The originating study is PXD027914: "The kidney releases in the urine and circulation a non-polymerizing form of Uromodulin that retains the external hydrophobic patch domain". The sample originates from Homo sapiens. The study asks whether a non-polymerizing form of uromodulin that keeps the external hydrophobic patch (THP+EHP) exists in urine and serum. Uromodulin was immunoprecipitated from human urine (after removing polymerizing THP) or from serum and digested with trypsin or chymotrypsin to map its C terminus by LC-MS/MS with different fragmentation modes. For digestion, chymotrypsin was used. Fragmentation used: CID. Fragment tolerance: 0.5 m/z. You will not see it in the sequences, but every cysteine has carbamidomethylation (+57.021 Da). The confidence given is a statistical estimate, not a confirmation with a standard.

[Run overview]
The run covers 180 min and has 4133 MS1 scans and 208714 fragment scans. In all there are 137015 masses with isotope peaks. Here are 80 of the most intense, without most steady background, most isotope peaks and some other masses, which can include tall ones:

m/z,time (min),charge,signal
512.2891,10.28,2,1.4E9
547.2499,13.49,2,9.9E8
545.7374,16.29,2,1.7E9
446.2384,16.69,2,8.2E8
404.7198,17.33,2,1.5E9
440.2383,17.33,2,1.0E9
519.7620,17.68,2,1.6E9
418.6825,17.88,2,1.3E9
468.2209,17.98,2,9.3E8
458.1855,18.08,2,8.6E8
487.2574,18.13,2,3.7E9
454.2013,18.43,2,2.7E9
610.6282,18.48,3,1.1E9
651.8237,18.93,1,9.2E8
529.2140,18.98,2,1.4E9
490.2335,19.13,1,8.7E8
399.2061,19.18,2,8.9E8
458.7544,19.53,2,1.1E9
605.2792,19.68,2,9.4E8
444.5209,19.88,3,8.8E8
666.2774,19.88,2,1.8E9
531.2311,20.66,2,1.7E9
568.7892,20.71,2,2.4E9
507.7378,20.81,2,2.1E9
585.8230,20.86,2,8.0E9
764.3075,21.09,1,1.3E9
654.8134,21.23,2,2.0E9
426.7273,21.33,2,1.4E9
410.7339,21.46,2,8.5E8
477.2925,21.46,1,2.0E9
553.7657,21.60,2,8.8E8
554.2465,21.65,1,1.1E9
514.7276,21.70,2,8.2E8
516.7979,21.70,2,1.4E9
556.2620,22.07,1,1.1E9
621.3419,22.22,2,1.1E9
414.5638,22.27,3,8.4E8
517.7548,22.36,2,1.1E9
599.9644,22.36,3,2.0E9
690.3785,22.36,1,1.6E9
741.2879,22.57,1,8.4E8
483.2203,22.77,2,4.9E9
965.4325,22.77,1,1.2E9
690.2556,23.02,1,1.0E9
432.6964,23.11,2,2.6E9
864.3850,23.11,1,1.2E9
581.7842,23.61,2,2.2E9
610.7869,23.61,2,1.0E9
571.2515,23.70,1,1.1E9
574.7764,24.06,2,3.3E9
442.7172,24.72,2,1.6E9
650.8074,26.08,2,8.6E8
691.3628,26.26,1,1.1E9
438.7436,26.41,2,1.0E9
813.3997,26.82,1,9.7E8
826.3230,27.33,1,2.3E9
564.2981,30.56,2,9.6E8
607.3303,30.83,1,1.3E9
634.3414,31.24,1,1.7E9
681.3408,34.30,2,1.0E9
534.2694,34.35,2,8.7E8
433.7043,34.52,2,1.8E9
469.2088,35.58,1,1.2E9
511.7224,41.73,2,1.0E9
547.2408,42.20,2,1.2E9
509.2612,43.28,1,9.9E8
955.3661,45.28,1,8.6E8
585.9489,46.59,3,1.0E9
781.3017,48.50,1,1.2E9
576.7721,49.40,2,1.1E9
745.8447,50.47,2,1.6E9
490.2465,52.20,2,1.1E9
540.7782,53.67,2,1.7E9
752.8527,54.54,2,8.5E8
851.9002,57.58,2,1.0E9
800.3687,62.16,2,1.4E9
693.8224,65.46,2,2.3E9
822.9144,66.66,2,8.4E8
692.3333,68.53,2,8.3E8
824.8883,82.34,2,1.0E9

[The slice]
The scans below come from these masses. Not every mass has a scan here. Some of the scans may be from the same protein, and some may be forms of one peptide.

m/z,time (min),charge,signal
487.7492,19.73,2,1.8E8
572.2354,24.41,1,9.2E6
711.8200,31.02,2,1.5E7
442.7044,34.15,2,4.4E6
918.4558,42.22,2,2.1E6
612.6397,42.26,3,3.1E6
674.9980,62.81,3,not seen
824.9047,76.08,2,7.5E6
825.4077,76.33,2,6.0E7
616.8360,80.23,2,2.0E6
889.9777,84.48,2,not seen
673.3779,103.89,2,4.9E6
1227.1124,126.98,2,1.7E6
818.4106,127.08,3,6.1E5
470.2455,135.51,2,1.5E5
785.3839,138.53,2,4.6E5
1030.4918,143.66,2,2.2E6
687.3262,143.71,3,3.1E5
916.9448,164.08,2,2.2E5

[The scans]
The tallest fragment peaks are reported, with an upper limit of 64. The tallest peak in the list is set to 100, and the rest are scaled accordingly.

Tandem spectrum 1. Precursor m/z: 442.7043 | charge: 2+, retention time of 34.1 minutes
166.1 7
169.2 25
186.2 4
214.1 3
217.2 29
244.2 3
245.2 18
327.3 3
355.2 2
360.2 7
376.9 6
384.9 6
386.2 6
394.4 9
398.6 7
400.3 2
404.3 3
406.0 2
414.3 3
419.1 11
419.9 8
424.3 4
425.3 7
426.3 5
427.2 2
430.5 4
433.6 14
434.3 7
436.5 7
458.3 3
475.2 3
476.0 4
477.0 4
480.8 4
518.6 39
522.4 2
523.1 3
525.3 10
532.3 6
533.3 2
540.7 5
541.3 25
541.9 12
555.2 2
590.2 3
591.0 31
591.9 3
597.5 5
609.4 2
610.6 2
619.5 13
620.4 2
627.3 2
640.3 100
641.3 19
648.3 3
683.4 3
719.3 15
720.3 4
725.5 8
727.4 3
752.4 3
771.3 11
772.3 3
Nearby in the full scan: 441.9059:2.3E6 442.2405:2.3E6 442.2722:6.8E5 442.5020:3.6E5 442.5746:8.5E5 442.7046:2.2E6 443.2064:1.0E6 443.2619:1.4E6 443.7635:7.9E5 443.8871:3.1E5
Assignments: 166.1 is y1 | 217.2 is a2 | 245.2 is b2 | 360.2 is b3 | 433.6 is precursor-H2O 2+ | 525.3 is y4 | 640.3 is y5 | 641.3 is y5 isotope | 648.3 is b5 | 719.3 is b6 | 720.3 is b6 isotope | 771.3 is y6 | 772.3 is y6 isotope
Candidate: LMDCKAF [99%]
From: FRAS1-related extracellular matrix protein 2 (FREM2, Q5SZK8)

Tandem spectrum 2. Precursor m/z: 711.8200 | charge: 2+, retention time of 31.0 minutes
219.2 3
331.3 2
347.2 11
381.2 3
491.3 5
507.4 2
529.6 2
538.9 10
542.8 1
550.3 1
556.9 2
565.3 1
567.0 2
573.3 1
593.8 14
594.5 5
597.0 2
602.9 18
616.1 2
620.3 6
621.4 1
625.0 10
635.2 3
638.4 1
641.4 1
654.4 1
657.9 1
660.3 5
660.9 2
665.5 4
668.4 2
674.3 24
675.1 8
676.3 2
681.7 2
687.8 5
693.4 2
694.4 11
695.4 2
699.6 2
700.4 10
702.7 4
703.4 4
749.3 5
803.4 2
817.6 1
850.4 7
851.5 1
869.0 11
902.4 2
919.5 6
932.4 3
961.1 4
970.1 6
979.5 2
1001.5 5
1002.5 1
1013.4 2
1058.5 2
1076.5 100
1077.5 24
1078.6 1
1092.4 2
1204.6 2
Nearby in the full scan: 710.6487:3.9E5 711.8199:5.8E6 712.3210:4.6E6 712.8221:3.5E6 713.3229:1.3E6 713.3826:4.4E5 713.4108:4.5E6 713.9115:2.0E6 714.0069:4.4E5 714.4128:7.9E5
Assignments: 219.2 is b2 | 347.2 is b3 | 491.3 is y4 | 538.9 is y9 2+ | 593.8 is y10-H2O 2+ | 602.9 is y10 2+ | 620.3 is y5 | 621.4 is y5 isotope | 625.0 is b10 2+ | 674.3 is b6 | 676.3 is y11 2+ | 749.3 is y6 | 803.4 is b7 | 850.4 is y7 | 851.5 is y7 isotope | 932.4 is b8 | 1058.5 is y9-H2O | 1076.5 is y9 | 1077.5 is y9 isotope | 1092.4 is b9
Candidate: AFQPETEECRVG [99%]
From: FRAS1-related extracellular matrix protein 2 (FREM2, Q5SZK8)

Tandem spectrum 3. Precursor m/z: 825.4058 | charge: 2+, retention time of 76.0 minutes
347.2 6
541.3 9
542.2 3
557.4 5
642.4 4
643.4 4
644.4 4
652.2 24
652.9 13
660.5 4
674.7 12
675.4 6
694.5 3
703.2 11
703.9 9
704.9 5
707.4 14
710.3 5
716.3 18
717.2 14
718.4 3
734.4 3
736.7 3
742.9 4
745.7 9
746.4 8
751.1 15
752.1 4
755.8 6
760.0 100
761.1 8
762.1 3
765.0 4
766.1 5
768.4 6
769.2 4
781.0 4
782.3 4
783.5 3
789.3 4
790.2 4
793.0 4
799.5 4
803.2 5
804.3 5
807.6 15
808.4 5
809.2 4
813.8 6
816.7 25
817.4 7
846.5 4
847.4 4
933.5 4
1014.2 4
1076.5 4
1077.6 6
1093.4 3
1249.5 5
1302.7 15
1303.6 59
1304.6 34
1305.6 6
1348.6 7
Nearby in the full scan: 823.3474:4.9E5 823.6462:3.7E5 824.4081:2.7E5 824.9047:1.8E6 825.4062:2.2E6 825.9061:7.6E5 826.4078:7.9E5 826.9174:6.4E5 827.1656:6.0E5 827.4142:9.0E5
Assignments: 557.4 is y5 | 652.2 is y11 2+ | 703.2 is b12 2+ | 707.4 is y12-H2O 2+ | 716.3 is y12 2+ | 751.1 is b13-H2O 2+ | 760.0 is b13 2+ | 816.7 is precursor-H2O 2+ | 846.5 is y7 | 933.5 is b8 | 1093.4 is b9 | 1249.5 is b10 | 1302.7 is y11 | 1348.6 is b11
Candidate: AFQ[Deamidated]PETEECRVGIL [75%] / AFQPETEECRVGIL as its M+1 isotope [15%]
Deamidation and a 13C precursor both add about 1 Da.
From: FRAS1-related extracellular matrix protein 2 (FREM2, Q5SZK8)

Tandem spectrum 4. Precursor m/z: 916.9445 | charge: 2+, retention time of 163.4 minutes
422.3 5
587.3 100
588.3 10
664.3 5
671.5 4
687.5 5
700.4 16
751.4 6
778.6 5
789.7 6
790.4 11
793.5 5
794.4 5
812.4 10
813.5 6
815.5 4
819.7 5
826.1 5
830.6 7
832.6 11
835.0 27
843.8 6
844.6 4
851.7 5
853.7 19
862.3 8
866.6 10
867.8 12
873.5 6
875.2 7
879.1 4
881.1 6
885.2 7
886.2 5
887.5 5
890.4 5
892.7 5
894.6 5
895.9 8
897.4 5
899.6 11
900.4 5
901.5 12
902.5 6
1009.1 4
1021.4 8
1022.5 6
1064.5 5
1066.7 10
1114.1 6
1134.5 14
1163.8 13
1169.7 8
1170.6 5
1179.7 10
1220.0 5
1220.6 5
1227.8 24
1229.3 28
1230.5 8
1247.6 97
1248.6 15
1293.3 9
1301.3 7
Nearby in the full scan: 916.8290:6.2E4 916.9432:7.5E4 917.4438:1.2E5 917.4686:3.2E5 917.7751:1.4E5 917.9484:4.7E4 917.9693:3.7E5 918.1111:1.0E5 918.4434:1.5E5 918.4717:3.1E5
Assignments: 664.3 is y7 | 794.4 is b7-H2O | 812.4 is b7 | 813.5 is b7 isotope | 899.6 is a8 | 1021.4 is y10 | 1169.7 is b10 | 1170.6 is b10 isotope
Candidate: ELELEVVDLEGAASDPF [90%]
From: FRAS1-related extracellular matrix protein 2 (FREM2, Q5SZK8)

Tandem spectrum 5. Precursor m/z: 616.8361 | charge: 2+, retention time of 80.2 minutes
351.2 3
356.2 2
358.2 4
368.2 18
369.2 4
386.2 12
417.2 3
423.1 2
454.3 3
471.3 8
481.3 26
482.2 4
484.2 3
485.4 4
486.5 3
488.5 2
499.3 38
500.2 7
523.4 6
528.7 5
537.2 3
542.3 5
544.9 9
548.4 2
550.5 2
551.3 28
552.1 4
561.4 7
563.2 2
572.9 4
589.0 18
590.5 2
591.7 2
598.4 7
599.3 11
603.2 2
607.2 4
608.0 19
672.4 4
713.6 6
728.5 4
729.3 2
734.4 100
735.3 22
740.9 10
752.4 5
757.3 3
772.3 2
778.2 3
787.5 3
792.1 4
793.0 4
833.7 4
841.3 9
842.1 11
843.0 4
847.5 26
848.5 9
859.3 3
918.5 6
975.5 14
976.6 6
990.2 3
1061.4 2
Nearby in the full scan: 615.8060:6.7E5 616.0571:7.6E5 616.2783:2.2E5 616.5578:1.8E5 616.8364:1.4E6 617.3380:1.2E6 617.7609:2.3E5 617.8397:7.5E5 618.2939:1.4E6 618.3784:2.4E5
Assignments: 358.2 is a5 | 368.2 is b5-H2O | 369.2 is b5-H2O isotope | 386.2 is b5 | 471.3 is a6 | 481.3 is y4 | 482.2 is y4 isotope | 499.3 is b6 | 500.2 is b6 isotope | 544.9 is y10 2+ | 551.3 is b11 2+ | 608.0 is precursor-H2O 2+ | 734.4 is y6 | 735.3 is y6 isotope | 752.4 is b8 | 847.5 is y7 | 848.5 is y7 isotope | 918.5 is y8 | 975.5 is y9 | 976.6 is y9 isotope
Candidate: SGLGALPRYGEL [99%]
From: FRAS1-related extracellular matrix protein 2 (FREM2, Q5SZK8)

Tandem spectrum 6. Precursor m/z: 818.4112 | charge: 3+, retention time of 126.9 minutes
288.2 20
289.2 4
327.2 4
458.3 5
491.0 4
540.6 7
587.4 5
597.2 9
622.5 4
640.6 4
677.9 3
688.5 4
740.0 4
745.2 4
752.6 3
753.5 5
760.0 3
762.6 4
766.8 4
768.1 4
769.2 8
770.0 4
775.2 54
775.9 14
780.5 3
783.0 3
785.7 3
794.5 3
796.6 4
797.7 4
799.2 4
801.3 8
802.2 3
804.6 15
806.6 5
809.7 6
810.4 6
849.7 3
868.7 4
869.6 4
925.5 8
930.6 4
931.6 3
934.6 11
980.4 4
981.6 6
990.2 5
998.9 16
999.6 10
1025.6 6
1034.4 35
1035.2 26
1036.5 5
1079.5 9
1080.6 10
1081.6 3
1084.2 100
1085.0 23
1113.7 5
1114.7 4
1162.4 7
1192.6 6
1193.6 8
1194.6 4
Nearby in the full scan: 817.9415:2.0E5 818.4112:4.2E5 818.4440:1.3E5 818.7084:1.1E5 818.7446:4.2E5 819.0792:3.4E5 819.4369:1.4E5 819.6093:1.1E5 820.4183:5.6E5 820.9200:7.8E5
Assignments: 288.2 is y2 | 327.2 is b4 | 458.3 is y4 | 587.4 is y5 | 597.2 is b13 2+ or a8 | 930.6 is y8 | 980.4 is b11 | 998.9 is b20 2+ | 1034.4 is b21 2+ | 1079.5 is b12 | 1192.6 is b13
Candidate: TGPAGSGPQNLVISDEDDLEAVRL [90%]
From: FRAS1-related extracellular matrix protein 2 (FREM2, Q5SZK8)

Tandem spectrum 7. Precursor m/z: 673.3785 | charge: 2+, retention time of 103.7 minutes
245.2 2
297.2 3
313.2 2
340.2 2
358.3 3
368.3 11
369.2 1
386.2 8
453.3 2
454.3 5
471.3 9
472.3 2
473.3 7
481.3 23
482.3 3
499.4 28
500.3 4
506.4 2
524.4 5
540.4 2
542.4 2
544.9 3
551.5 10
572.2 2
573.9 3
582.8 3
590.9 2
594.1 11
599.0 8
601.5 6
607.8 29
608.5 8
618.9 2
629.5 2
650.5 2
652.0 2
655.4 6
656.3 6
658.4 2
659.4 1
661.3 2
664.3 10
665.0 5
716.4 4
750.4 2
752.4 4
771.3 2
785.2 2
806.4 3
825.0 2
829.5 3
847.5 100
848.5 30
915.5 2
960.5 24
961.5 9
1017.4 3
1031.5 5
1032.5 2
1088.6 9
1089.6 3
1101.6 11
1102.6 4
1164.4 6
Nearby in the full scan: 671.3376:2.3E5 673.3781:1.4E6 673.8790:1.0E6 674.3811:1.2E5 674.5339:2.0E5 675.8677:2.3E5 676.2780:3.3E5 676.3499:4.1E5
Compared with scan 5, this peptide measures about 113.08 Da heavier. Recurring here: scan 5's b5, b6, b8 and b11 2+. Moved by the same mass, divided by the ion's charge: scan 5's y6 to 847.5 (y7 here), y7 to 960.5 (y8 here), y8 to 1031.5 (y9 here), y9 to 1088.6 (y10 here), y10 2+ to 601.5 (y11 2+ here).
Assignments: 245.2 is y2 | 297.2 is b4-H2O | 358.3 is a5 | 368.3 is b5-H2O | 369.2 is b5-H2O isotope | 386.2 is b5 | 471.3 is a6 | 481.3 is b6-H2O | 499.4 is b6 | 500.3 is b6 isotope | 544.9 is y10 2+ | 551.5 is b11 2+ | 601.5 is y11 2+ | 607.8 is b12 2+ | 664.3 is precursor-H2O 2+ | 752.4 is b8 | 829.5 is y7-H2O | 847.5 is y7 | 848.5 is y7 isotope | 915.5 is b9 | 960.5 is y8 | 961.5 is y8 isotope | 1031.5 is y9 | 1032.5 is y9 isotope | 1088.6 is y10 | 1089.6 is y10 isotope | 1101.6 is b11 | 1102.6 is b11 isotope
Candidate: SGLGALPRYGELL [99%]
From: FRAS1-related extracellular matrix protein 2 (FREM2, Q5SZK8)

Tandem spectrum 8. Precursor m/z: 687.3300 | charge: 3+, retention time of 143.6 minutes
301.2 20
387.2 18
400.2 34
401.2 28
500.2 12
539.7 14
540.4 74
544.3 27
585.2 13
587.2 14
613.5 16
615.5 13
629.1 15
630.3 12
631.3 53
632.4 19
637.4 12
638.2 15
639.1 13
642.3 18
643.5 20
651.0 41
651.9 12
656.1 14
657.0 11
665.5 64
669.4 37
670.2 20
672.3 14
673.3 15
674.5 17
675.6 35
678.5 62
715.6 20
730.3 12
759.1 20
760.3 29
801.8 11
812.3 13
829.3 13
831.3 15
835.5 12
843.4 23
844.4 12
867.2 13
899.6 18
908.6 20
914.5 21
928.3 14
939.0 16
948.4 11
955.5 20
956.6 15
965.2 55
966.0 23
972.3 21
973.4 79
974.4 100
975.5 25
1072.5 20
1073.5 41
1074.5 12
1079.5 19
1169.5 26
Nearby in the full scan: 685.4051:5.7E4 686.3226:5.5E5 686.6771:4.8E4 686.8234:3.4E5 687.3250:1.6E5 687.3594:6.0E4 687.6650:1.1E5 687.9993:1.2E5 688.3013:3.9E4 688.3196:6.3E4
Assignments: 387.2 is b4 | 544.3 is y5 | 615.5 is b12 2+ | 631.3 is y6 | 632.4 is y6 isotope | 651.0 is b13 2+ | 730.3 is b7 | 760.3 is y7 | 831.3 is y8 | 843.4 is b8 | 844.4 is b8 isotope | 908.6 is b18 2+ | 914.5 is b9 | 965.2 is b19 2+
Candidate: TALTPDMLAAEDAESPSDLL [90%]
From: FRAS1-related extracellular matrix protein 2 (FREM2, Q5SZK8)

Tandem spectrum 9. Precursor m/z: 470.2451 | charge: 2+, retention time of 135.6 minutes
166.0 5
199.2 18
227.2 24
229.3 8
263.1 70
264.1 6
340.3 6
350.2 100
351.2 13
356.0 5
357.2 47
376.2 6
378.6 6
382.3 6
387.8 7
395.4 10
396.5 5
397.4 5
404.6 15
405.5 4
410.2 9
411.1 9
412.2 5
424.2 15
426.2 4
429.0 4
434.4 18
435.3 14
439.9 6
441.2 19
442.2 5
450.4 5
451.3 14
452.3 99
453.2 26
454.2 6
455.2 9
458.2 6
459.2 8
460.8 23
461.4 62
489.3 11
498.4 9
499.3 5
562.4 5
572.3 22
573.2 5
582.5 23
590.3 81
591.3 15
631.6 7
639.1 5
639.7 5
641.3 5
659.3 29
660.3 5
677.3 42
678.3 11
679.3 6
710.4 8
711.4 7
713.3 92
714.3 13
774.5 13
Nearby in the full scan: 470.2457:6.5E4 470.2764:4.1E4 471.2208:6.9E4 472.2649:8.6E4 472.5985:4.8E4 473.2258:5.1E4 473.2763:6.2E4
Assignments: 166.0 is y1 | 263.1 is y2 | 350.2 is y3 | 351.2 is y3 isotope | 376.2 is b3 | 451.3 is y4 | 461.4 is precursor-H2O 2+ | 489.3 is b4 | 562.4 is a5 | 572.3 is b5-H2O | 590.3 is b5 | 591.3 is b5 isotope | 659.3 is b6-H2O | 677.3 is b6 | 678.3 is b6 isotope | 774.5 is b7
Candidate: IFN[Deamidated]LTSPF [98%]
From: FRAS1-related extracellular matrix protein 2 (FREM2, Q5SZK8)

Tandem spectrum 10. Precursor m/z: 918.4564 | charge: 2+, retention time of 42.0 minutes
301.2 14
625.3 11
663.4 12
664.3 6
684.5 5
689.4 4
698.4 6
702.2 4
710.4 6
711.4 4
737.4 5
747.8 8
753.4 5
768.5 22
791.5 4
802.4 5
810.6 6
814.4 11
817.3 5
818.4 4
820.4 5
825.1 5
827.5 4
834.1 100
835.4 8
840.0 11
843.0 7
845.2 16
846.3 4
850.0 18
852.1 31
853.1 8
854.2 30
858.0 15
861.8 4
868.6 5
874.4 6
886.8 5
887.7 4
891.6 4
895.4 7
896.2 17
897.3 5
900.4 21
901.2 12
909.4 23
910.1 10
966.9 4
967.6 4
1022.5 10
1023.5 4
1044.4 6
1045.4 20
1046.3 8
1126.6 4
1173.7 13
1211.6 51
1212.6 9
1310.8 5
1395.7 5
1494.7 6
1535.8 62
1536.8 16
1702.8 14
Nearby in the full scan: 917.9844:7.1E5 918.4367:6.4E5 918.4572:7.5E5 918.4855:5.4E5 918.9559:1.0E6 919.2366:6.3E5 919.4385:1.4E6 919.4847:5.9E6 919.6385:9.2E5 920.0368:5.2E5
Assignments: 301.2 is b2 | 625.3 is b5 | 768.5 is y16 2+ | 850.0 is y17 2+ | 909.4 is precursor-H2O 2+ | 1045.4 is b10-H2O | 1046.3 is b10-H2O isotope | 1211.6 is y13 | 1212.6 is y13 isotope | 1310.8 is y14 | 1535.8 is y16 | 1536.8 is y16 isotope
Candidate: HYPQVPGGAREGGAPETL [90%]
From: FRAS1-related extracellular matrix protein 2 (FREM2, Q5SZK8)

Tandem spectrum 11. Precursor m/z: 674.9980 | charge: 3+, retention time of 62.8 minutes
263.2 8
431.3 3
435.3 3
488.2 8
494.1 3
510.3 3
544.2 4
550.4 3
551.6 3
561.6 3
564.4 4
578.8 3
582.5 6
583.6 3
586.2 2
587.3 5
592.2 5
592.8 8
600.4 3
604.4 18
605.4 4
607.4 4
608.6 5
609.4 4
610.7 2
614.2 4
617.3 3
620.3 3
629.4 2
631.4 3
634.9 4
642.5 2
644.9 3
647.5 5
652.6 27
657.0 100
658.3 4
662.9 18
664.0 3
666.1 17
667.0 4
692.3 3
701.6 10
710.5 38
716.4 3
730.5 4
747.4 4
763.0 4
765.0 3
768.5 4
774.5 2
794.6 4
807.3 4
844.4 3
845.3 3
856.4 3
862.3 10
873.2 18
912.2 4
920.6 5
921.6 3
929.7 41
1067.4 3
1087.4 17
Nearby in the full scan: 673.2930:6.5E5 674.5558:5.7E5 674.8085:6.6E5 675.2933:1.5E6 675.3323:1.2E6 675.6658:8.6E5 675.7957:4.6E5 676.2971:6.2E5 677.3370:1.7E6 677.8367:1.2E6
Assignments: 435.3 is y3 | 564.4 is y4 | 604.4 is b5 | 605.4 is b5 isotope | 666.1 is b12 2+ | 692.3 is y5 | 701.6 is b6 or y12-H2O 2+ | 710.5 is y12 2+ | 730.5 is b13 2+ | 774.5 is y13 2+ | 807.3 is y6 | 873.2 is b15 2+ | 929.7 is b16 2+
Candidate: KIAYQPPSEDSDQERLF [99%]
From: FRAS1-related extracellular matrix protein 2 (FREM2, Q5SZK8)

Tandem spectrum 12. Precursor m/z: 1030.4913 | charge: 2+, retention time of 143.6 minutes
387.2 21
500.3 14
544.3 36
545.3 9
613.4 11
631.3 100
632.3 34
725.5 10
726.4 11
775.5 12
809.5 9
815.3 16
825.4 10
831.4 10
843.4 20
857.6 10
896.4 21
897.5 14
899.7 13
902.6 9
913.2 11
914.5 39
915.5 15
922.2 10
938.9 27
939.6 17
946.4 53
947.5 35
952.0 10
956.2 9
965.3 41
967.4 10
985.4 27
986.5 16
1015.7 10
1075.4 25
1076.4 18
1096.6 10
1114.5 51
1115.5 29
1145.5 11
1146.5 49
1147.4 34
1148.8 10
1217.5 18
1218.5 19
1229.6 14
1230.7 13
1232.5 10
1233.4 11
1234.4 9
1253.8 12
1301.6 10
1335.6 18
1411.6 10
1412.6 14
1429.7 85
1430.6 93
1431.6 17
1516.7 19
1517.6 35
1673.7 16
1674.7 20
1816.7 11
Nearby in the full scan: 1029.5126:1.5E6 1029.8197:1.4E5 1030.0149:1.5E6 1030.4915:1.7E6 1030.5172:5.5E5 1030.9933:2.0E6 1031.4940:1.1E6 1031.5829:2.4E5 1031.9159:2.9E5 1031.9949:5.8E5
Same neutral mass as scan 8, at another charge and at about the same time. Recurring here: scan 8's b4, b8, b9, y5, y6 and y8.
Assignments: 387.2 is b4 | 544.3 is y5 | 545.3 is y5 isotope | 613.4 is y6-H2O | 631.3 is y6 | 632.3 is y6 isotope | 815.3 is a8 | 825.4 is b8-H2O | 831.4 is y8 | 843.4 is b8 | 896.4 is b9-H2O | 897.5 is b9-H2O isotope | 914.5 is b9 | 915.5 is b9 isotope | 946.4 is y9 | 947.5 is y9 isotope | 967.4 is b10-H2O | 985.4 is b10 | 986.5 is b10 isotope | 1075.4 is y10 | 1076.4 is y10 isotope | 1096.6 is b11-H2O | 1114.5 is b11 | 1115.5 is b11 isotope | 1146.5 is y11 | 1147.4 is y11 isotope | 1217.5 is y12 | 1229.6 is b12 | 1230.7 is b12 isotope | 1411.6 is b14-H2O | 1429.7 is b14 | 1430.6 is b14 isotope | 1516.7 is b15 | 1673.7 is y16 | 1674.7 is y16 isotope
Candidate: TALTPDMLAAEDAESPSDLL [90%]
From: FRAS1-related extracellular matrix protein 2 (FREM2, Q5SZK8)

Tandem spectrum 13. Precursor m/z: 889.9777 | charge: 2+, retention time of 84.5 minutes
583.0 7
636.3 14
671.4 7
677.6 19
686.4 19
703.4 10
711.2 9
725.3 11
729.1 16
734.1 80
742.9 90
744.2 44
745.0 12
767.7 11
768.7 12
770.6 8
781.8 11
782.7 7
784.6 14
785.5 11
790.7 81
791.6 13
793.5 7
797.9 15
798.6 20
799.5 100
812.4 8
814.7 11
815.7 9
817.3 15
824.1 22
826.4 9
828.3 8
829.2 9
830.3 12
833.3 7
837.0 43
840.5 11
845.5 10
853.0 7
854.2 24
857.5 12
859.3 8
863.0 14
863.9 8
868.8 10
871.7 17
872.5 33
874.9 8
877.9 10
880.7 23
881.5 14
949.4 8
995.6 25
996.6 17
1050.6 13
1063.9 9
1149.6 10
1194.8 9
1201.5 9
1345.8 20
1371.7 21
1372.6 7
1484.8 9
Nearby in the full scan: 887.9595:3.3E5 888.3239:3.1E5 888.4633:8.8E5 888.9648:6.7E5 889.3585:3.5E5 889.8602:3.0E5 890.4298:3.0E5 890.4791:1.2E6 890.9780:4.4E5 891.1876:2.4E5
Assignments: 711.2 is b7-H2O | 742.9 is b14 2+ | 793.5 is y7 | 799.5 is b15 2+ | 812.4 is b8-H2O | 830.3 is b8 | 833.3 is y15 2+ | 949.4 is y8 | 1050.6 is y9 | 1149.6 is y10 | 1201.5 is b11 | 1345.8 is y12 | 1371.7 is b13 | 1372.6 is b13 isotope | 1484.8 is b14
Candidate: NTM[Oxidation]APVVTRNTGLILY [99%]
From: FRAS1-related extracellular matrix protein 2 (FREM2, Q5SZK8)

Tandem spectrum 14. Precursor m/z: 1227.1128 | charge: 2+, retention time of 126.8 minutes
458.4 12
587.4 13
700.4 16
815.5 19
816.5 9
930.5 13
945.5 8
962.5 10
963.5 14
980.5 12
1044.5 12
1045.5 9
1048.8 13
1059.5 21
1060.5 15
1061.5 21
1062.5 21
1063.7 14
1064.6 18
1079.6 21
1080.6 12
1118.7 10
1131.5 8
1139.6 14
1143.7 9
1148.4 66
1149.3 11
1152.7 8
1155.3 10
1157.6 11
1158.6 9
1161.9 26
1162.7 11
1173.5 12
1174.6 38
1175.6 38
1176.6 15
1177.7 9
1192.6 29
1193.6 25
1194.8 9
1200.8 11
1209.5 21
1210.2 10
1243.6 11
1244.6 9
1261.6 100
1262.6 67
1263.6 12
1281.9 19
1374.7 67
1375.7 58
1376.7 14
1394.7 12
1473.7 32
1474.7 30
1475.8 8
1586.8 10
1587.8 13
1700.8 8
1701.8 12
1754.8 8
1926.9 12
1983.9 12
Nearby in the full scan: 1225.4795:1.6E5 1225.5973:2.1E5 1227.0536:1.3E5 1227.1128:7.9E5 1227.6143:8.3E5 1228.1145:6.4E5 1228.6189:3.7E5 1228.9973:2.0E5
Same neutral mass as scan 6, at another charge and at about the same time. Shared peaks include scan 6's b11, b12, b13, y4, y5 and y8.
Assignments: 458.4 is y4 | 587.4 is y5 | 700.4 is y6 | 815.5 is y7 | 816.5 is y7 isotope | 930.5 is y8 | 962.5 is b11-H2O | 963.5 is b11-NH3 | 980.5 is b11 | 1059.5 is y9 | 1060.5 is y9 isotope | 1061.5 is b12-H2O | 1079.6 is b12 | 1080.6 is b12 isotope | 1148.4 is y22 2+ | 1174.6 is y10 | 1192.6 is b13 | 1193.6 is b13 isotope | 1243.6 is y11-H2O | 1261.6 is y11 | 1262.6 is y11 isotope | 1374.7 is y12 | 1375.7 is y12 isotope | 1394.7 is b15 | 1473.7 is y13 | 1474.7 is y13 isotope | 1586.8 is y14 | 1700.8 is y15
Candidate: TGPAGSGPQNLVISDEDDLEAVRL [99%]
From: FRAS1-related extracellular matrix protein 2 (FREM2, Q5SZK8)

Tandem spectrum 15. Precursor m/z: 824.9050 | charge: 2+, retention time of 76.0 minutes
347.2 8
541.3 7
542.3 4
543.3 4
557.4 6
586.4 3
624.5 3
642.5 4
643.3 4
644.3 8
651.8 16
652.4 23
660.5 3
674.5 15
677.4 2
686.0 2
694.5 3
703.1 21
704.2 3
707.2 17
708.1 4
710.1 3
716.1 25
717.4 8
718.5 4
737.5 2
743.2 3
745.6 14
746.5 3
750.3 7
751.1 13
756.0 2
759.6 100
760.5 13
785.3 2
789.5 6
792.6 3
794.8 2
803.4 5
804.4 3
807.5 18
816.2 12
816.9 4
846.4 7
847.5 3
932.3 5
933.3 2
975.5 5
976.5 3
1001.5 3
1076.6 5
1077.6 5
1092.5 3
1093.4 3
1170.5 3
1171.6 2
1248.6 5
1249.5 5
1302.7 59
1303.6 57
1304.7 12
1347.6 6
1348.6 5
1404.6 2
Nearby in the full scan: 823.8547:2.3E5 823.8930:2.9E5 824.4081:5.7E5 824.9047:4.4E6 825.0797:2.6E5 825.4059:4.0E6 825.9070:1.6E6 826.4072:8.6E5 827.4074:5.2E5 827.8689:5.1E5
Against scan 2, this peptide measures about 226.17 Da heavier. The peaks in common include that scan's b3, b7, b8 and b9. Shifted by that mass: scan 2's y4 to 717.4 (y6 here), y5 to 846.4 (y7 here), y6 to 975.5 (y8 here), y7 to 1076.6 (y9 here), y9 to 1302.7 (y11 here).
Assignments: 347.2 is b3 | 557.4 is y5 | 651.8 is y11 2+ | 674.5 is b11 2+ or b6 | 703.1 is b12 2+ | 716.1 is y12 2+ | 717.4 is y6 | 718.5 is y6 isotope | 759.6 is b13 2+ | 785.3 is b7-H2O | 789.5 is y13 2+ | 803.4 is b7 | 804.4 is b7 isotope | 816.2 is precursor-H2O 2+ | 846.4 is y7 | 847.5 is y7 isotope | 932.3 is b8 | 933.3 is b8 isotope | 975.5 is y8 | 976.5 is y8 isotope | 1076.6 is y9 | 1092.5 is b9 | 1248.6 is b10 | 1249.5 is b10 isotope | 1302.7 is y11 | 1303.6 is y11 isotope | 1347.6 is b11 | 1348.6 is b11 isotope | 1404.6 is b12
Candidate: AFQPETEECRVGIL [99%]
From: FRAS1-related extracellular matrix protein 2 (FREM2, Q5SZK8)

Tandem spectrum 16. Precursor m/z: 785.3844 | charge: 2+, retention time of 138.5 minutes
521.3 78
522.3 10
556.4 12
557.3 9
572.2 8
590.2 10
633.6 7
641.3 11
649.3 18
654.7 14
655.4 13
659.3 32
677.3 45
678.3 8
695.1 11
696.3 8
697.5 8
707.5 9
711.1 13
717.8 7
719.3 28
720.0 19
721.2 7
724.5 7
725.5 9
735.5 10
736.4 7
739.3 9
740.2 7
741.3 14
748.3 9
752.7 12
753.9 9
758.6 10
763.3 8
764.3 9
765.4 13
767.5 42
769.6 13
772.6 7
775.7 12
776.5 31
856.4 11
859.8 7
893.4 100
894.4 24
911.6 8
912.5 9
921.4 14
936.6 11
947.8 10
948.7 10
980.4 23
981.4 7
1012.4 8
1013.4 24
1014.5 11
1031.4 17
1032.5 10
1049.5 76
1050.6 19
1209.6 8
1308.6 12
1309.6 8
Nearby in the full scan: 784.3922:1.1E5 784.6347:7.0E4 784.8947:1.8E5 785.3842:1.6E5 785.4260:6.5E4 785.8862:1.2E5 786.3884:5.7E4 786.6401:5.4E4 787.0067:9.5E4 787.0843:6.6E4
Relative to scan 9, the neutral mass is about 630.28 Da heavier. Recurring here: that scan's b5 and b6. Shifted by that mass: scan 9's y2 to 893.4 (y8 here), y3 to 980.4 (y9 here).
Assignments: 521.3 is y5 | 522.3 is y5 isotope | 572.2 is b5-H2O | 590.2 is b5 | 649.3 is y6 | 659.3 is b6-H2O | 677.3 is b6 | 678.3 is b6 isotope | 776.5 is precursor-H2O 2+ | 893.4 is y8 | 894.4 is y8 isotope | 921.4 is b8 | 980.4 is y9 | 981.4 is y9 isotope | 1031.4 is b9-H2O | 1049.5 is b9 | 1050.6 is b9 isotope
Candidate: IFN[Deamidated]LTSPFQPGQGY [85%]
From: FRAS1-related extracellular matrix protein 2 (FREM2, Q5SZK8)

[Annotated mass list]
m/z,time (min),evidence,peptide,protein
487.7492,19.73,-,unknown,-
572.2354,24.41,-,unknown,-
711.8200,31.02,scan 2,AFQPETEECRVG,FREM2
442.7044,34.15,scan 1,LMDCKAF,FREM2
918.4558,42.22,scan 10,HYPQVPGGAREGGAPETL,FREM2
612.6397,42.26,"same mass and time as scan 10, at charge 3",HYPQVPGGAREGGAPETL,FREM2
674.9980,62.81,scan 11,KIAYQPPSEDSDQERLF,FREM2
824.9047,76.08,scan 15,AFQPETEECRVGIL,FREM2
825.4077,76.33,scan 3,AFQ[Deamidated]PETEECRVGIL (uncertain),FREM2
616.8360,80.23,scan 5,SGLGALPRYGEL,FREM2
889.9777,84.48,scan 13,NTM[Oxidation]APVVTRNTGLILY,FREM2
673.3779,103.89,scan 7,SGLGALPRYGELL,FREM2
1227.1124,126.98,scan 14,TGPAGSGPQNLVISDEDDLEAVRL,FREM2
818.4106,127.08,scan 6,TGPAGSGPQNLVISDEDDLEAVRL,FREM2
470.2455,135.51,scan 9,IFN[Deamidated]LTSPF,FREM2
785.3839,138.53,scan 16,IFN[Deamidated]LTSPFQPGQGY,FREM2
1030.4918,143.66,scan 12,TALTPDMLAAEDAESPSDLL,FREM2
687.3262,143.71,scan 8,TALTPDMLAAEDAESPSDLL,FREM2
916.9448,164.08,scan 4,ELELEVVDLEGAASDPF,FREM2

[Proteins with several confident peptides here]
- Scans 1, 2, 3, 4, 5, 6, 7, 8, 9, 10, 11, 12, 13, 14, 15 and 16: 13 peptides of FRAS1-related extracellular matrix protein 2 (FREM2, Q5SZK8). These scans cover residues 208-259, 336-369, 392-425, 435-450 and 458-481 of its 3169 residues.